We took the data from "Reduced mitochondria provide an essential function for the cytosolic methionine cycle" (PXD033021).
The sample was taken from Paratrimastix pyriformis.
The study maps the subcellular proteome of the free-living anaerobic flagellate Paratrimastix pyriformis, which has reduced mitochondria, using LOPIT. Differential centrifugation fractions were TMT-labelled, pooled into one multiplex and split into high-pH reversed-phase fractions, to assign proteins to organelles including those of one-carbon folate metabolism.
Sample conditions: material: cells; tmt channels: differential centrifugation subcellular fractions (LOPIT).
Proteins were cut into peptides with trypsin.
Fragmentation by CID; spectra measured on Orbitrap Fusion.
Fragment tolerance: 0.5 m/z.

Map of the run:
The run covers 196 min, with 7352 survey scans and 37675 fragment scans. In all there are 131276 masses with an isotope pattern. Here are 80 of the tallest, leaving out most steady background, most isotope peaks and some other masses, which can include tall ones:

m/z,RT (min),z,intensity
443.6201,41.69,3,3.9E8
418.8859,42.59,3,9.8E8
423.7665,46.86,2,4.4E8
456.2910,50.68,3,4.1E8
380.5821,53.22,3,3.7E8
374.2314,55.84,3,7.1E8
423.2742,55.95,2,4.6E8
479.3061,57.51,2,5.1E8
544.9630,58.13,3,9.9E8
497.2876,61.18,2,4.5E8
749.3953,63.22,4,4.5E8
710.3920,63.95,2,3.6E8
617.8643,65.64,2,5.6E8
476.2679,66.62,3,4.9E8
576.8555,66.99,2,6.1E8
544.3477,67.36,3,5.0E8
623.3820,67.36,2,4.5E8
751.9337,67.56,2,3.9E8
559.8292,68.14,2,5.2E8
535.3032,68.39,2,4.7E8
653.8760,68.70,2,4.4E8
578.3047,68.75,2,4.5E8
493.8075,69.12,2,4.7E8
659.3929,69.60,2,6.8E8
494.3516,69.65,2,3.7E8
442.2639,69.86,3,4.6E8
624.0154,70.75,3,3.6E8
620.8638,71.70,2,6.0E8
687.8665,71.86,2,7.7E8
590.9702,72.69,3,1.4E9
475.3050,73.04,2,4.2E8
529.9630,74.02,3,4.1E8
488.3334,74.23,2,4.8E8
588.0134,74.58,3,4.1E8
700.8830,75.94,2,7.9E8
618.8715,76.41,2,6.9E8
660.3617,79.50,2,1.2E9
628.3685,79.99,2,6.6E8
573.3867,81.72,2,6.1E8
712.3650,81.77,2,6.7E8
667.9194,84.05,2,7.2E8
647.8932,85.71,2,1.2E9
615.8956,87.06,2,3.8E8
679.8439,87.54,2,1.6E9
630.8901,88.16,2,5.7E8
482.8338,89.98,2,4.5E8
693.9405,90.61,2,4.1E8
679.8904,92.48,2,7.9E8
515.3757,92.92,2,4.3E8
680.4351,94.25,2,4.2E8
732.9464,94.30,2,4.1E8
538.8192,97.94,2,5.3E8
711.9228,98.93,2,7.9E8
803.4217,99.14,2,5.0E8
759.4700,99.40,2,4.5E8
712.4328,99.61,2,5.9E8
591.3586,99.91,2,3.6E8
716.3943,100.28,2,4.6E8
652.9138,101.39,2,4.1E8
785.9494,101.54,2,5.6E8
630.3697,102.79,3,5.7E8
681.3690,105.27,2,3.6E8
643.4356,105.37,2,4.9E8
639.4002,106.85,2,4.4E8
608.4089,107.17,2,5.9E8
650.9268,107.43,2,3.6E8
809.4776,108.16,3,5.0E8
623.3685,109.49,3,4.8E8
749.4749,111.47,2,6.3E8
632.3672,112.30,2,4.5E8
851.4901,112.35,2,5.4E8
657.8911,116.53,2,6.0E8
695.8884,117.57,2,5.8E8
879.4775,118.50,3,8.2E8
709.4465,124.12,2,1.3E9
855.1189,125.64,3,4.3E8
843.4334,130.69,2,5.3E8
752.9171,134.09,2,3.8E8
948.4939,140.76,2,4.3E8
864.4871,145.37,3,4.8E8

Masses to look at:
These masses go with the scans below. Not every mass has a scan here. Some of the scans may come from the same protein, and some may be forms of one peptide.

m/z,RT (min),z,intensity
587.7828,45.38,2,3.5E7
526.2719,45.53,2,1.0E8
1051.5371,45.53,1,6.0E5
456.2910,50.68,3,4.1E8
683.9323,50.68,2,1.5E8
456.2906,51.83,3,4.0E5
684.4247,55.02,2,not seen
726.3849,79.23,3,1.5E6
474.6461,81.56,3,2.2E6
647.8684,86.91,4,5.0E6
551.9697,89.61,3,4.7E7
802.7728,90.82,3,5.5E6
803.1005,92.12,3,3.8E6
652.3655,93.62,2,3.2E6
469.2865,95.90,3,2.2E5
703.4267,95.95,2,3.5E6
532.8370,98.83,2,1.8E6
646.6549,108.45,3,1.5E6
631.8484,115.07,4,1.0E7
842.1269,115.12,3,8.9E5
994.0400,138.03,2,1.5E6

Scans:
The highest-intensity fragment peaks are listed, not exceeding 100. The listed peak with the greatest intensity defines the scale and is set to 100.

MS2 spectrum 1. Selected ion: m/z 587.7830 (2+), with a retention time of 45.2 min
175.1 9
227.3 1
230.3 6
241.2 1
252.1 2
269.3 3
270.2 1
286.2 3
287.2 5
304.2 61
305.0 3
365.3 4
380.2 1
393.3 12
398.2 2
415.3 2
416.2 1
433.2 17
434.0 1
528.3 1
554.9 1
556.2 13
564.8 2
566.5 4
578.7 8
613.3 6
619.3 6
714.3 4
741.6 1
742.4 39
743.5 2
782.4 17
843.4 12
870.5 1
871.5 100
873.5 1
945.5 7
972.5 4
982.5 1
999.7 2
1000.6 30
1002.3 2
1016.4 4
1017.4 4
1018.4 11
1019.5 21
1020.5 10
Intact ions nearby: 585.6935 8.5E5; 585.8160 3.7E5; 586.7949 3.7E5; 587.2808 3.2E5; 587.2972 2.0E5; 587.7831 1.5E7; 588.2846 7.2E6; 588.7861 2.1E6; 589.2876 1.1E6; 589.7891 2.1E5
What each peak is: 175.1: y1, 286.2: y2-H2O, 287.2: y2-NH3, 304.2: y2, 365.3: a1, 393.3: b1, 415.3: y3-H2O, 433.2: y3, 556.2: b2, 578.7: prec-H2O++, 613.3: b3, 619.3: y5, 742.4: b4, 743.5: b4 13C, 782.4: y6, 843.4: a5, 871.5: b5, 972.5: a6, 982.5: b6-H2O, 1000.6: b6
Suggested sequence: (tmt)-YYGEEER
Confidence: 99%

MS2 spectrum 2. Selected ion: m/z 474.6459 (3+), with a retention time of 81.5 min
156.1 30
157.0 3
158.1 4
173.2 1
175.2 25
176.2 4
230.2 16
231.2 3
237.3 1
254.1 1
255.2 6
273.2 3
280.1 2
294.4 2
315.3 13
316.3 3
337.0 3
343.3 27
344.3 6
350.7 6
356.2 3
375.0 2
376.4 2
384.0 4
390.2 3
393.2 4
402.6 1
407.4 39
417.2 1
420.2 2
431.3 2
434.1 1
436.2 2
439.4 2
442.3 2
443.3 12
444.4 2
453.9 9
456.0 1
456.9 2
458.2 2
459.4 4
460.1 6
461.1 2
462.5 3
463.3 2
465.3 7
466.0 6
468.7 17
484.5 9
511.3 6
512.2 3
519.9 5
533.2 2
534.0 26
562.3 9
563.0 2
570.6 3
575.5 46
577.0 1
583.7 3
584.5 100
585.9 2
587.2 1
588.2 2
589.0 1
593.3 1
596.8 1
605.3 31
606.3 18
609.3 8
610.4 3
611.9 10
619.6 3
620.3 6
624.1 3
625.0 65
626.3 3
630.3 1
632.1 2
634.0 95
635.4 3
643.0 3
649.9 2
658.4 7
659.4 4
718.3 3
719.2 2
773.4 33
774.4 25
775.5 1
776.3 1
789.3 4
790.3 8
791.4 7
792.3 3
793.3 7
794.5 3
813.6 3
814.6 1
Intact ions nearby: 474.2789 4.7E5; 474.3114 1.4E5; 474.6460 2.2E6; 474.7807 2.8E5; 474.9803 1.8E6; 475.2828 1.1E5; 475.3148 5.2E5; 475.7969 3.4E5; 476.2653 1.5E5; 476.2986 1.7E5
What each peak is: 156.1: y1, 255.2: y2, 356.2: y3, 407.4: b3++, 468.7: prec-H2O+++, 484.5: b5++, 534.0: b6++, 575.5: b7-H2O++, 584.5: b7++, 609.3: y6, 610.4: y6 13C, 625.0: b8-H2O++, 634.0: b8++, 813.6: b3, 814.6: b3 13C
Suggested sequence: (tmt)-K(tmt)LLPGVTVH
Confidence: 99%

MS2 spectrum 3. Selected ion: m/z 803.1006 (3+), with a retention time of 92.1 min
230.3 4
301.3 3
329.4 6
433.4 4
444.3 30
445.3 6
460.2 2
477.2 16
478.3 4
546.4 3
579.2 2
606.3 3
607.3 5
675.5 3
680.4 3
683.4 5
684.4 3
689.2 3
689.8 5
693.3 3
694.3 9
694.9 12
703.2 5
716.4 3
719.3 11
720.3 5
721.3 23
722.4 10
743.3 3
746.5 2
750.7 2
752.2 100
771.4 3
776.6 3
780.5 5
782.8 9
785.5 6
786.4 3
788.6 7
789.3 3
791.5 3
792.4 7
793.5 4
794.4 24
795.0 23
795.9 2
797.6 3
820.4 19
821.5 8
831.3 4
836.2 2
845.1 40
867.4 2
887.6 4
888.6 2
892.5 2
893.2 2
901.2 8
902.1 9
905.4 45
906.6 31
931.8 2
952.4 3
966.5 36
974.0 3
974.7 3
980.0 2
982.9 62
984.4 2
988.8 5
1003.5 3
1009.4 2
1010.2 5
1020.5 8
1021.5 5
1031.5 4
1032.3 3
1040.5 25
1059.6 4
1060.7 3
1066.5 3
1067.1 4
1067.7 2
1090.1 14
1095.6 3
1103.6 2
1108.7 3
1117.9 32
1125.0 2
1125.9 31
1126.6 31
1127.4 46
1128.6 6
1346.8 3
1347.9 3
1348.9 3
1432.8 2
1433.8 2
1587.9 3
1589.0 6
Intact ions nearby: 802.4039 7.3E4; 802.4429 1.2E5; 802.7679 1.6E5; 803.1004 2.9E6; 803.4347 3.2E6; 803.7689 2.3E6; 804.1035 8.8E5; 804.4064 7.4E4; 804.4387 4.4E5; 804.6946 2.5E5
What each peak is: 444.3: b2 or y8-H2O++, 477.2: y4, 478.3: y4 13C, 606.3: y5, 607.3: b3, 719.3: y6, 720.3: y6 13C, 721.3: b4, 722.4: b4 13C, 752.2: b9++, 780.5: b10++, 792.4: a5, 794.4: y12++, 820.4: b5, 821.5: b5 13C, 845.1: b11++, 905.4: y8, 966.5: b13++, 982.9: y15++, 1020.5: y9, 1021.5: y9 13C, 1040.5: y16++, 1587.9: y12
Suggested sequence: (tmt)-VDYNVPLK(tmt)DGQ(deam)IESNTR
Confidence: 99%

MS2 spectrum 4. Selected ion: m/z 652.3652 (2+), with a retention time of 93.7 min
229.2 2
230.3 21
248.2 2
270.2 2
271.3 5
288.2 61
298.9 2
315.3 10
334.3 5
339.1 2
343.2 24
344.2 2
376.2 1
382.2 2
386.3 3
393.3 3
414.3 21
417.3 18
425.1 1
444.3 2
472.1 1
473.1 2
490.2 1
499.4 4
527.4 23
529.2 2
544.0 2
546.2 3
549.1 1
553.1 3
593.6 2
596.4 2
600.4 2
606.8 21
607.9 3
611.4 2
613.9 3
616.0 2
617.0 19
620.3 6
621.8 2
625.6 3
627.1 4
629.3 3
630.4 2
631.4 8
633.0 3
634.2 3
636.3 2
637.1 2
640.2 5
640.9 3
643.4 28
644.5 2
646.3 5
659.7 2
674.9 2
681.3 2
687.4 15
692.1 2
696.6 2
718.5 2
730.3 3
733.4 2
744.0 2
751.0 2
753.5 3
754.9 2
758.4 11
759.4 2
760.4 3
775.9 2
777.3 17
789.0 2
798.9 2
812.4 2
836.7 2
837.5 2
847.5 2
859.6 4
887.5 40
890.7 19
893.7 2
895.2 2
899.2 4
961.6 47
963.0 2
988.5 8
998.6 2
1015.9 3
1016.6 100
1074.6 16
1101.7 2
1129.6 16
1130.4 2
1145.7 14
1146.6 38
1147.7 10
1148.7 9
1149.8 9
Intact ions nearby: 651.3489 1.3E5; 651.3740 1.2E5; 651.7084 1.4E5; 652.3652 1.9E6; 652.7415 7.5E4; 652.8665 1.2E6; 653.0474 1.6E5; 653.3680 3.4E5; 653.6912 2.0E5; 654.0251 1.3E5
What each peak is: 271.3: y2-NH3, 288.2: y2, 315.3: a1, 343.2: b1, 386.3: a2, 414.3: b2, 417.3: y3, 499.4: a3, 527.4: b3, 643.4: prec-H2O++, 687.4: b4, 758.4: b5, 760.4: y6-NH3, 777.3: y6, 887.5: b6, 961.6: y8, 988.5: a7, 998.6: b7-H2O, 1016.6: b7, 1129.6: b8, 1130.4: b8 13C
Suggested sequence: (tmt)-LAIC(cam)AEELR
Confidence: 99%

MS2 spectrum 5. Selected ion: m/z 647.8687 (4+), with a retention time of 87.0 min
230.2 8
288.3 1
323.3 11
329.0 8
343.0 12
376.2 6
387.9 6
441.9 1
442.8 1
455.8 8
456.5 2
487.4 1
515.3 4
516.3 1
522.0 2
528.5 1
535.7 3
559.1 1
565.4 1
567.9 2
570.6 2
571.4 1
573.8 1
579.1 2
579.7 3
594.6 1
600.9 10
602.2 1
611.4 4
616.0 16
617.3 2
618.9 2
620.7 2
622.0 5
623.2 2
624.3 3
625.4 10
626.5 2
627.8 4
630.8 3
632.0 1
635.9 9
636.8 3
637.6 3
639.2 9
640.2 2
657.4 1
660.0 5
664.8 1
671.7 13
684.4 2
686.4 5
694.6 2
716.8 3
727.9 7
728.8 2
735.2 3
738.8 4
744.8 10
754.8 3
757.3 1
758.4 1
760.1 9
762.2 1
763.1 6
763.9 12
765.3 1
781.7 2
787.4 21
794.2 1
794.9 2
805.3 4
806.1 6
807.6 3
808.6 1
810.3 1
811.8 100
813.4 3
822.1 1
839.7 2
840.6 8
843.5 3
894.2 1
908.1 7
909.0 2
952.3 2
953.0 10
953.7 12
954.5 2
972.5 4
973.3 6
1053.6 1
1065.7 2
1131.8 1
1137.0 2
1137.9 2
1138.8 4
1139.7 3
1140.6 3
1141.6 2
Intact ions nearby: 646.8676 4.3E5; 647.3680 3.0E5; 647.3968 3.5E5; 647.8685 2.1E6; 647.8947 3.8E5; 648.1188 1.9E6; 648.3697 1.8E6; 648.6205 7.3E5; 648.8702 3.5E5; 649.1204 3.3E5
What each peak is: 323.3: y3++, 343.0: b2++, 376.2: y1, 455.8: b4++, 515.3: y2-NH3, 516.3: y2-NH3 13C, 624.3: y8++, 635.9: b7++ or y14+++, 660.0: y9++, 671.7: b8++, 727.9: b9++, 760.1: y11++, 781.7: b3, 843.5: b11++, 908.1: b12++, 953.0: y14++, 972.5: b13++
Suggested sequence: (tmt)-PK(tmt)PEC(cam)SLAIC(cam)AEELRK(tmt)
Confidence: 99%

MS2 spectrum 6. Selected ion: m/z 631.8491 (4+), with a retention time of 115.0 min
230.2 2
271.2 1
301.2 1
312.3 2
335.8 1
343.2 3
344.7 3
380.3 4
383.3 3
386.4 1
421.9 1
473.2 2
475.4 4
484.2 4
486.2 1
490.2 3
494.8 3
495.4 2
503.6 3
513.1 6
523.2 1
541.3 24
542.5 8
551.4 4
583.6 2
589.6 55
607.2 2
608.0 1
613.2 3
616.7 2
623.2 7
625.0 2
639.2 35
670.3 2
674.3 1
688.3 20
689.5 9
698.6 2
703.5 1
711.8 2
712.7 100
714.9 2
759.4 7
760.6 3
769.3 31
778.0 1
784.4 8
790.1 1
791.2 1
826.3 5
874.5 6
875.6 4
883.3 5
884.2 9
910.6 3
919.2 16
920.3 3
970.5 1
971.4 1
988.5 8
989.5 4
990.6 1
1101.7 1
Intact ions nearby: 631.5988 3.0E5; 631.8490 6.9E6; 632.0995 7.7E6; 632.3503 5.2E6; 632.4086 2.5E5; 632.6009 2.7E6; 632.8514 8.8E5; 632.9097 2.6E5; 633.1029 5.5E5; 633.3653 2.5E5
What each peak is: 344.7: y6++, 380.3: y7++, 383.3: y3, 484.2: y4, 494.8: y9++, 541.3: y5, 551.4: y10++, 589.6: b7++, 639.2: b8++, 688.3: y6, 712.7: b9++, 759.4: y7, 769.3: b10++, 784.4: b18+++, 874.5: y8, 875.6: y8 13C, 919.2: b13++, 988.5: y9, 989.5: y9 13C
Suggested sequence: (tmt)-K(tmt)LAAYGDVFINDAFGTAHR
Confidence: 99%

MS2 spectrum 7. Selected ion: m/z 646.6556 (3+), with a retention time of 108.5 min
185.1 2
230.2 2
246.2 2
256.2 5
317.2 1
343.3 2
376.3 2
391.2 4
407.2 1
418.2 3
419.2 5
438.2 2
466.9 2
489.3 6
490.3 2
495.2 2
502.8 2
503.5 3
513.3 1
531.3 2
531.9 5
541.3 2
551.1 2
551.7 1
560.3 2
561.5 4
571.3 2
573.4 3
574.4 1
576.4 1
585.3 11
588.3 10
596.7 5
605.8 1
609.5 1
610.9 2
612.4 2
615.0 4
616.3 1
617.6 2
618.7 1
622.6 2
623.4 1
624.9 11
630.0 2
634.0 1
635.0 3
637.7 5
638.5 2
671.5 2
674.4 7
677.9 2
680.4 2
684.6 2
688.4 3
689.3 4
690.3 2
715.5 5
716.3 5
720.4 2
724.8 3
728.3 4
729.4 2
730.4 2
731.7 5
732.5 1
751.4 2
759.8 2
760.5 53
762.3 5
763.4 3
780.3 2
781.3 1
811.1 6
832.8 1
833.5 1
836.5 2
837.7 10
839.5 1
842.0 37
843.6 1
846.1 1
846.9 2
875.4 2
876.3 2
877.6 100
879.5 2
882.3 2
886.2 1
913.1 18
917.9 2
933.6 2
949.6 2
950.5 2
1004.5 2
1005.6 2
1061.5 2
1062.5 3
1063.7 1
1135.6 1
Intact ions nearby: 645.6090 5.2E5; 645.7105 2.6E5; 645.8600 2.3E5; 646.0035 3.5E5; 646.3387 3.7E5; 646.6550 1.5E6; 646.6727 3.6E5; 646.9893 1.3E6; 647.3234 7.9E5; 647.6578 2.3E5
What each peak is: 256.2: b3, 419.2: b4, 573.4: b6-H2O, 574.4: b6-H2O 13C, 585.3: y16+++, 624.9: y11++, 674.4: y12++, 688.4: y6, 760.5: y14++, 837.7: b8, 842.0: y15++, 877.6: y16++, 913.1: y17++
Suggested sequence: LAAYGDVFINDAFGTAHR
Confidence: 99%

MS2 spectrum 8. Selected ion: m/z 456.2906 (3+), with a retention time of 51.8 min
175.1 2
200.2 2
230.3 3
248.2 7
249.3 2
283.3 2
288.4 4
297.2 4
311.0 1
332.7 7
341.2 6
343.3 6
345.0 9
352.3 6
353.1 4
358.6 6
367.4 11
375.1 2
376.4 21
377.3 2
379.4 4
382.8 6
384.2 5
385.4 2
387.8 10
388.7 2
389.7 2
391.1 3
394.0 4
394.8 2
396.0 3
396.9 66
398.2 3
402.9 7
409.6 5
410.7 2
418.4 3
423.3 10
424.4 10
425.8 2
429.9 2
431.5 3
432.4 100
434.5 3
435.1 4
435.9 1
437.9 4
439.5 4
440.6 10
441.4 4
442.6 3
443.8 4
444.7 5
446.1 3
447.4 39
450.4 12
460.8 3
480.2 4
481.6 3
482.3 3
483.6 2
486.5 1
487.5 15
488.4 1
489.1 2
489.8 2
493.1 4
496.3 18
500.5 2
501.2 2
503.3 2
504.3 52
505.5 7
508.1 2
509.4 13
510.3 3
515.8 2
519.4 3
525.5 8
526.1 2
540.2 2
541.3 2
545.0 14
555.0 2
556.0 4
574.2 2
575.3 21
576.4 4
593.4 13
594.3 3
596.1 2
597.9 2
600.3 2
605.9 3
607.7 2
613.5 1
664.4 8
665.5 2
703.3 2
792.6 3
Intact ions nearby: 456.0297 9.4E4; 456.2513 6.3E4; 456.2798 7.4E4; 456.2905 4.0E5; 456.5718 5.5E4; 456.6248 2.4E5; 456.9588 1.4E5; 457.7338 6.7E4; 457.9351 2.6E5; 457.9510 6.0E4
What each peak is: 367.4: b1, 376.4: y1, 377.3: y1 13C, 387.8: y6++ or b5-H2O++, 396.9: b5++, 423.3: b6-H2O++, 432.4: b6++, 447.4: y2, 450.4: prec-H2O+++, 480.2: b2, 487.5: b8-H2O++, 496.3: b8++, 504.3: y3, 505.5: y3 13C, 575.3: y4, 576.4: y4 13C, 593.4: b3, 594.3: b3 13C, 664.4: b4, 665.5: b4 13C, 703.3: y5
Suggested sequence: (tmt)-HIIAQAGAK(tmt)
Confidence: 99%

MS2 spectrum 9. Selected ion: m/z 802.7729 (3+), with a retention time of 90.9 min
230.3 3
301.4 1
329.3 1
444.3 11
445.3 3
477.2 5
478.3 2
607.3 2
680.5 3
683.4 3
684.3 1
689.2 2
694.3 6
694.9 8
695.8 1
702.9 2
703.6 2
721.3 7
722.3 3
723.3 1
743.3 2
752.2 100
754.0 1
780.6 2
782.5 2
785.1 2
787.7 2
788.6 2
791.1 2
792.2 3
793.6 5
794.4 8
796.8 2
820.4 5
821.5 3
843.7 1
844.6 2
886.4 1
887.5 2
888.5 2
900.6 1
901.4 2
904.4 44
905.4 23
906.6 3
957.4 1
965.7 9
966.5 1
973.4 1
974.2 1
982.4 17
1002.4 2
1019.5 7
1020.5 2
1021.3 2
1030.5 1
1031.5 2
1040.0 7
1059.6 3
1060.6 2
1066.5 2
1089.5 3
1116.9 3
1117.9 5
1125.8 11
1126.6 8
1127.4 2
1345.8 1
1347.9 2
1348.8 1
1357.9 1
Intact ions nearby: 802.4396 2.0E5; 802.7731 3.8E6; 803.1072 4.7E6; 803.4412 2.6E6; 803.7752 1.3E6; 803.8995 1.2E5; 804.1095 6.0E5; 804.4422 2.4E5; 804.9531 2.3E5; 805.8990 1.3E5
Compared with scan 3, this peptide measures about 0.98 Da lighter. Recurring here: that scan's b4, b5, b9++, b11++, y4 and y12++.
What each peak is: 444.3: b2, 445.3: b2 13C, 477.2: y4, 478.3: y4 13C, 694.9: b8++, 721.3: b4, 722.3: b4 13C, 752.2: b9++, 785.1: y12-H2O++, 794.4: y12++, 820.4: b5, 821.5: b5 13C, 844.6: b11++, 904.4: y8, 905.4: y8 13C, 965.7: b13++, 982.4: y15++, 1019.5: y9, 1020.5: y9 13C, 1040.0: y16++, 1116.9: b16++
Suggested sequence: (tmt)-VDYNVPLK(tmt)DGQIESNTR
Confidence: 99%

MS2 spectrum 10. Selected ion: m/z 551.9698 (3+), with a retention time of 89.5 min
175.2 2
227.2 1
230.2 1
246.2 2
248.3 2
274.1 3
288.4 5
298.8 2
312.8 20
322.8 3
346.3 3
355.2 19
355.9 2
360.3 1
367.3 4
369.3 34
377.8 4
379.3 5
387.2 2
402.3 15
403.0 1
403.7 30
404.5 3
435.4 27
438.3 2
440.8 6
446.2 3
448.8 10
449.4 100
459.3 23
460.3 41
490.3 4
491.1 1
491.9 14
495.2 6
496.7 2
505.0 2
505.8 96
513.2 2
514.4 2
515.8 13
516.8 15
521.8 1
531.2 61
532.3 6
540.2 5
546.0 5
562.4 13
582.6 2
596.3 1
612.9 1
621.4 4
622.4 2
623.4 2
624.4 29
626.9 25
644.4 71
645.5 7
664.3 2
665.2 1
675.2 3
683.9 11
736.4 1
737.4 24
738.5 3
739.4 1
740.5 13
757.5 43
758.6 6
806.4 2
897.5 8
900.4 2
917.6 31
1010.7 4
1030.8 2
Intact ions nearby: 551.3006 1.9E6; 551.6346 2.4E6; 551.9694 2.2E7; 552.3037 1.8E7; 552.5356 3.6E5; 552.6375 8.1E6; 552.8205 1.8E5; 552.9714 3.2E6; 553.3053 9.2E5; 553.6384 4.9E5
What each peak is: 175.2: y1, 312.8: b4++, 322.8: y5++, 367.3: b1, 369.3: b5++, 379.3: y6++, 402.3: y3, 438.3: b2, 449.4: b6++, 459.3: y7++, 495.2: b3, 505.8: b7++, 513.2: y4-H2O, 515.8: y8++, 531.2: y4, 532.3: y4 13C, 562.4: b8++, 624.4: b4, 626.9: b9++, 644.4: y5, 645.5: y5 13C, 683.9: b10++, 737.4: b5, 738.5: b5 13C, 740.5: b11++ or y6-NH3, 757.5: y6, 758.6: y6 13C, 897.5: b6, 917.6: y7, 1010.7: b7
Suggested sequence: (tmt)-HAGEIC(cam)LLENLR
Confidence: 99%

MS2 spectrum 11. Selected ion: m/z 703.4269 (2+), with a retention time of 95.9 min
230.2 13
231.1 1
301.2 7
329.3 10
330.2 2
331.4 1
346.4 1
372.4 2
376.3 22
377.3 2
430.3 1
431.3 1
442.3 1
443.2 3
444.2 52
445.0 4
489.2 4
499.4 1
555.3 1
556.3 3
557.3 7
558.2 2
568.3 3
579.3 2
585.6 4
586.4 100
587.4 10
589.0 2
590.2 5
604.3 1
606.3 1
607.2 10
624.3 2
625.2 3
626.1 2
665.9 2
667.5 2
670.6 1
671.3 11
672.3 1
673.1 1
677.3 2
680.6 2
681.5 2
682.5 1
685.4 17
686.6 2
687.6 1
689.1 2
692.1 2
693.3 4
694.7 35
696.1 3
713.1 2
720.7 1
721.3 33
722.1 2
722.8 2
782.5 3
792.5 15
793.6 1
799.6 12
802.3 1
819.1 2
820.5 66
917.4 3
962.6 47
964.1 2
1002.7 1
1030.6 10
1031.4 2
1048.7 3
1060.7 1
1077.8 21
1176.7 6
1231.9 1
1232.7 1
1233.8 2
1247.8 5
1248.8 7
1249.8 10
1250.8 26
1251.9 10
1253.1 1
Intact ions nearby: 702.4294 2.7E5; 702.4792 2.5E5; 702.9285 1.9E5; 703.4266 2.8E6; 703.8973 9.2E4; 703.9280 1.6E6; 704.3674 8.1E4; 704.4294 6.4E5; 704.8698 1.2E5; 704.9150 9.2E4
Relative to scan 9, this peptide measures about 1000.46 Da lighter. The peaks in common include that scan's b2, b4 and b5.
What each peak is: 301.2: a1, 329.3: b1, 376.3: y1, 377.3: y1 13C, 444.2: b2, 489.2: y2, 568.3: y3-H2O, 579.3: a3, 586.4: y3, 587.4: y3 13C, 607.2: b3, 685.4: y4, 686.6: y4 13C, 693.3: a4, 694.7: prec-H2O++, 721.3: b4, 722.1: b4 13C, 782.5: y5-NH3, 792.5: a5, 799.6: y5, 820.5: b5, 917.4: b6, 962.6: y6, 1030.6: b7, 1031.4: b7 13C
Suggested sequence: (tmt)-VDYNVPLK(tmt)
Confidence: 99%

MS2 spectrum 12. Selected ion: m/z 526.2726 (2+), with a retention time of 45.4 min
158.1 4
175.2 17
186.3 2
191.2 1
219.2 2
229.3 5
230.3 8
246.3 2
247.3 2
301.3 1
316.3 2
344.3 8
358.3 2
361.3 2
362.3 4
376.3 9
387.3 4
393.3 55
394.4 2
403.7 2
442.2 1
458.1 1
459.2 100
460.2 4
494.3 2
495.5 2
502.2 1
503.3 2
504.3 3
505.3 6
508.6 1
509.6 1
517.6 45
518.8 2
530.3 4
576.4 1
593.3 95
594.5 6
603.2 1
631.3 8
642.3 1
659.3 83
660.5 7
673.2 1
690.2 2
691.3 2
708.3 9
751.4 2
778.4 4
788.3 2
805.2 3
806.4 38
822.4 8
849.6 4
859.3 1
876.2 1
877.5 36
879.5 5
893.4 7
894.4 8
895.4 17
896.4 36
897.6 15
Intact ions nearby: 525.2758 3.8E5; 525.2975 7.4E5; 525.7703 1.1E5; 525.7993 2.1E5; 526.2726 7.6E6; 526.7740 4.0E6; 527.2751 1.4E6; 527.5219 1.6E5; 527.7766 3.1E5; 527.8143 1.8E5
What each peak is: 158.1: y1-NH3, 175.2: y1, 246.3: y2, 316.3: a1, 344.3: b1, 376.3: y3-NH3, 393.3: y3, 394.4: y3 13C, 459.2: b2, 460.2: b2 13C, 504.3: y4-H2O, 505.3: y4-NH3, 517.6: prec-H2O++, 530.3: b3, 593.3: y5, 631.3: a4, 659.3: b4, 708.3: y6, 778.4: a5, 788.3: b5-H2O, 806.4: b5, 877.5: b6
Suggested sequence: (tmt)-NDAEFAR
Confidence: 90%

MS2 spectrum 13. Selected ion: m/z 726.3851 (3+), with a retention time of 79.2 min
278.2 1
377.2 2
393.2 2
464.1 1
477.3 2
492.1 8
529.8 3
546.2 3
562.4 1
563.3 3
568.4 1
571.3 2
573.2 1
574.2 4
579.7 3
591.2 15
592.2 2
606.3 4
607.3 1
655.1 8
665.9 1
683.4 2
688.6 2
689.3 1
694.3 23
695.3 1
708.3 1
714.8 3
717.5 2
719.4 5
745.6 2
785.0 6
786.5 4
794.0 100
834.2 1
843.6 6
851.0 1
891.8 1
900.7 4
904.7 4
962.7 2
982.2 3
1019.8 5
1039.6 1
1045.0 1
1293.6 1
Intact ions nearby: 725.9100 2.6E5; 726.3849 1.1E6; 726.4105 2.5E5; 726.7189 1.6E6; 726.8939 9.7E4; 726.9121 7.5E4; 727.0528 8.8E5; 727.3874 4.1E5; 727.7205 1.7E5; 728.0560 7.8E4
Compared with scan 9, this peptide measures about 229.16 Da lighter. Shared peaks include scan 9's y4, y8, y12++ and y15++. Moved by the same mass: scan 9's b4 to 492.1, b5 to 591.2.
What each peak is: 477.3: y4, 492.1: b4, 529.8: y12+++, 563.3: a5, 574.2: b5-NH3, 591.2: b5, 592.2: b5 13C, 606.3: y5, 607.3: y5 13C, 719.4: y6, 785.0: y12-H2O++, 786.5: b12++, 794.0: y12++, 843.6: y13++, 900.7: y14++, 904.7: y8, 982.2: y15++
Suggested sequence: VDYNVPLK(tmt)DGQIESNTR
Confidence: 99%

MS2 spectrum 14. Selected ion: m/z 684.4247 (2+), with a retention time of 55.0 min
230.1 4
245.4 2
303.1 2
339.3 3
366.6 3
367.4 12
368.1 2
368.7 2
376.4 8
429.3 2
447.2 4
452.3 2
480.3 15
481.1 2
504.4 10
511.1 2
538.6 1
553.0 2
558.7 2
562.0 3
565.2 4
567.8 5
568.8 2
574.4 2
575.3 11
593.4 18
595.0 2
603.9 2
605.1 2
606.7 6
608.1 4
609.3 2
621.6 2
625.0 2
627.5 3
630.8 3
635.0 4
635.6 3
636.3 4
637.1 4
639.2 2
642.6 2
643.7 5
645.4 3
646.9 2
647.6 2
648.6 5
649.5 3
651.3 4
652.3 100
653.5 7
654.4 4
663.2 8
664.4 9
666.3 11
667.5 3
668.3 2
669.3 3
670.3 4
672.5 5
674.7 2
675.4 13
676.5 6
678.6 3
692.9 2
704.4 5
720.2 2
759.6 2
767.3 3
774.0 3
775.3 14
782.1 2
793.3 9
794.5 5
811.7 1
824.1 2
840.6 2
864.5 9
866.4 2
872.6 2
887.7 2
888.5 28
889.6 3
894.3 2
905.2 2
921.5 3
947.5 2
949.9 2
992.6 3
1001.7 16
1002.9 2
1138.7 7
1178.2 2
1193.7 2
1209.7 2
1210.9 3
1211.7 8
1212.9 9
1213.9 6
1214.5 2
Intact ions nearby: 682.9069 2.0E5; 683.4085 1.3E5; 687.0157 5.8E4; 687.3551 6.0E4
Compared with scan 8, this peptide measures about 0.98 Da heavier. Recurring here: scan 8's b1, b2, b3, b4, y1, y2 and y3.
What each peak is: 339.3: a1, 367.4: b1, 376.4: y1, 447.2: y2, 480.3: b2, 481.1: b2 13C, 504.4: y3, 575.3: y4 or b3-H2O, 593.4: b3, 664.4: b4, 675.4: prec-H2O++, 704.4: y5, 775.3: y6, 793.3: b5, 794.5: b5 13C, 864.5: b6, 888.5: y7, 889.6: y7 13C, 921.5: b7, 992.6: b8, 1001.7: y8, 1002.9: y8 13C
Suggested sequence: (tmt)-HIIAQ(deam)AGAK(tmt)
Confidence: 99%

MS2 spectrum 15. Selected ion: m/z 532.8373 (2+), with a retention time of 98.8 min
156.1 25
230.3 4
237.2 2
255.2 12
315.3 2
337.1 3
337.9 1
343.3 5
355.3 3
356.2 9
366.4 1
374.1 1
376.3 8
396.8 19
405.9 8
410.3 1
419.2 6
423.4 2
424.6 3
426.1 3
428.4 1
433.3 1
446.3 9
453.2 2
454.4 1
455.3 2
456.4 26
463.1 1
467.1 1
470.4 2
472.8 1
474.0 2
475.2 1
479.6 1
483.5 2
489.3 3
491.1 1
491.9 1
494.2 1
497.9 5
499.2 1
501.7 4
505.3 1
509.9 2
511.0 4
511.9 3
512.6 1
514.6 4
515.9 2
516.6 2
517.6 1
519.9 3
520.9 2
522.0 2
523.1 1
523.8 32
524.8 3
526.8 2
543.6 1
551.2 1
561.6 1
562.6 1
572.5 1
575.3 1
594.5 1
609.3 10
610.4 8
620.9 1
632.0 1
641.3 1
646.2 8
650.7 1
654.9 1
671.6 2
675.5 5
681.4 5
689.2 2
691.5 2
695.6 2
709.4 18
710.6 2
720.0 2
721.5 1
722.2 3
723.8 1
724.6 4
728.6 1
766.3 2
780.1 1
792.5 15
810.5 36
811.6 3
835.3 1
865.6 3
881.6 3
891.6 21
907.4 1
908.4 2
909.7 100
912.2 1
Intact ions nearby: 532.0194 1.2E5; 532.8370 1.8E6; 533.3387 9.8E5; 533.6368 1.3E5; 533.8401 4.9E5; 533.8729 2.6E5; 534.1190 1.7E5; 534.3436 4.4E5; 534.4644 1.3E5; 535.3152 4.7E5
Relative to scan 2, the neutral mass is about 357.26 Da lighter. Recurring here: scan 2's y1, y2, y3 and y6. Moved by the same mass: scan 2's b3 to 456.4 (b2 here).
What each peak is: 156.1: y1, 237.2: y2-H2O, 255.2: y2, 343.3: b1, 356.2: y3, 455.3: y4, 456.4: b2, 523.8: prec-H2O++, 609.3: y6, 610.4: b4, 709.4: b5, 710.6: b5 13C, 792.5: b6-H2O, 810.5: b6, 811.6: b6 13C, 881.6: a7, 891.6: b7-H2O, 909.7: b7
Suggested sequence: (tmt)-LLPGVTVH
Confidence: 99%

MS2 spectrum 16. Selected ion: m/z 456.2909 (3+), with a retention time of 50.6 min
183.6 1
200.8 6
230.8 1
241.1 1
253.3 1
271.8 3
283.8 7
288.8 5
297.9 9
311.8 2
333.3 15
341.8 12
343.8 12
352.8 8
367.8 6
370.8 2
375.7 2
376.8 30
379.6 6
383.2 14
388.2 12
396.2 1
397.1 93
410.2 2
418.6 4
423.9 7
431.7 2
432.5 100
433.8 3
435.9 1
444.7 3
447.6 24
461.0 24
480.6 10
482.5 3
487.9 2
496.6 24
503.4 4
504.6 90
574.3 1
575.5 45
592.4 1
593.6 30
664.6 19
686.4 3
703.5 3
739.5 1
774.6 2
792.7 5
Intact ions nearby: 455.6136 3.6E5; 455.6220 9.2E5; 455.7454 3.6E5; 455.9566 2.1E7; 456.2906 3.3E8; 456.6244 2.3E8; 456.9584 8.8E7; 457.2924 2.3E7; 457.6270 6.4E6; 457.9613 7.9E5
Same precursor as scan 8. Recurring here: scan 8's b4, b5++, b6++, b8++, y2, y3, y4 and y5.
What each peak is: 388.2: y6++ or b5-H2O++, 397.1: b5++, 432.5: b6++, 444.7: y7++, 447.6: y2, 461.0: b7++, 480.6: b2, 496.6: b8++, 504.6: y3, 575.5: y4, 593.6: b3, 664.6: b4, 703.5: y5, 792.7: b5
Suggested sequence: (tmt)-HIIAQAGAK(tmt)
Confidence: 99%

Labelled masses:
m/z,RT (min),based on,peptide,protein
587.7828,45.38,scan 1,(tmt)-YYGEEER,PGK
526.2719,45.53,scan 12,(tmt)-NDAEFAR,PGK
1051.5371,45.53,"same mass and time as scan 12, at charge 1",(tmt)-NDAEFAR,PGK
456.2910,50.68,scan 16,(tmt)-HIIAQAGAK(tmt),PGK
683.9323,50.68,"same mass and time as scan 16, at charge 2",(tmt)-HIIAQAGAK(tmt),PGK
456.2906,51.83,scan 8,(tmt)-HIIAQAGAK(tmt),PGK
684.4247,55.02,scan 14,(tmt)-HIIAQ(deam)AGAK(tmt),PGK
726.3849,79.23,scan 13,VDYNVPLK(tmt)DGQIESNTR,PGK
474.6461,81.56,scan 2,(tmt)-K(tmt)LLPGVTVH,PGK
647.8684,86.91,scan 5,(tmt)-PK(tmt)PEC(cam)SLAIC(cam)AEELRK(tmt),PGK
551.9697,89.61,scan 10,(tmt)-HAGEIC(cam)LLENLR,PGK
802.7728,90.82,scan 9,(tmt)-VDYNVPLK(tmt)DGQIESNTR,PGK
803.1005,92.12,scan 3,(tmt)-VDYNVPLK(tmt)DGQ(deam)IESNTR,PGK
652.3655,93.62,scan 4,(tmt)-LAIC(cam)AEELR,PGK
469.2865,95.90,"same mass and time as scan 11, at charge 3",(tmt)-VDYNVPLK(tmt),PGK
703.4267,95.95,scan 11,(tmt)-VDYNVPLK(tmt),PGK
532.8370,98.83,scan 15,(tmt)-LLPGVTVH,PGK
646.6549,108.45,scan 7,LAAYGDVFINDAFGTAHR,PGK
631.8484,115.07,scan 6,(tmt)-K(tmt)LAAYGDVFINDAFGTAHR,PGK
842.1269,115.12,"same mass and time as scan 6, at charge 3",(tmt)-K(tmt)LAAYGDVFINDAFGTAHR,PGK
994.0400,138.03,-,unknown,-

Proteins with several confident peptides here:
- Scans 1, 2, 3, 4, 5, 6, 7, 8, 9, 10, 11, 12, 13, 14, 15 and 16: 12 peptides of Phosphoglycerate kinase (PGK, A0SNX2). These scans cover residues 20-36, 46-54, 68-91 and 107-151 of its 401 residues.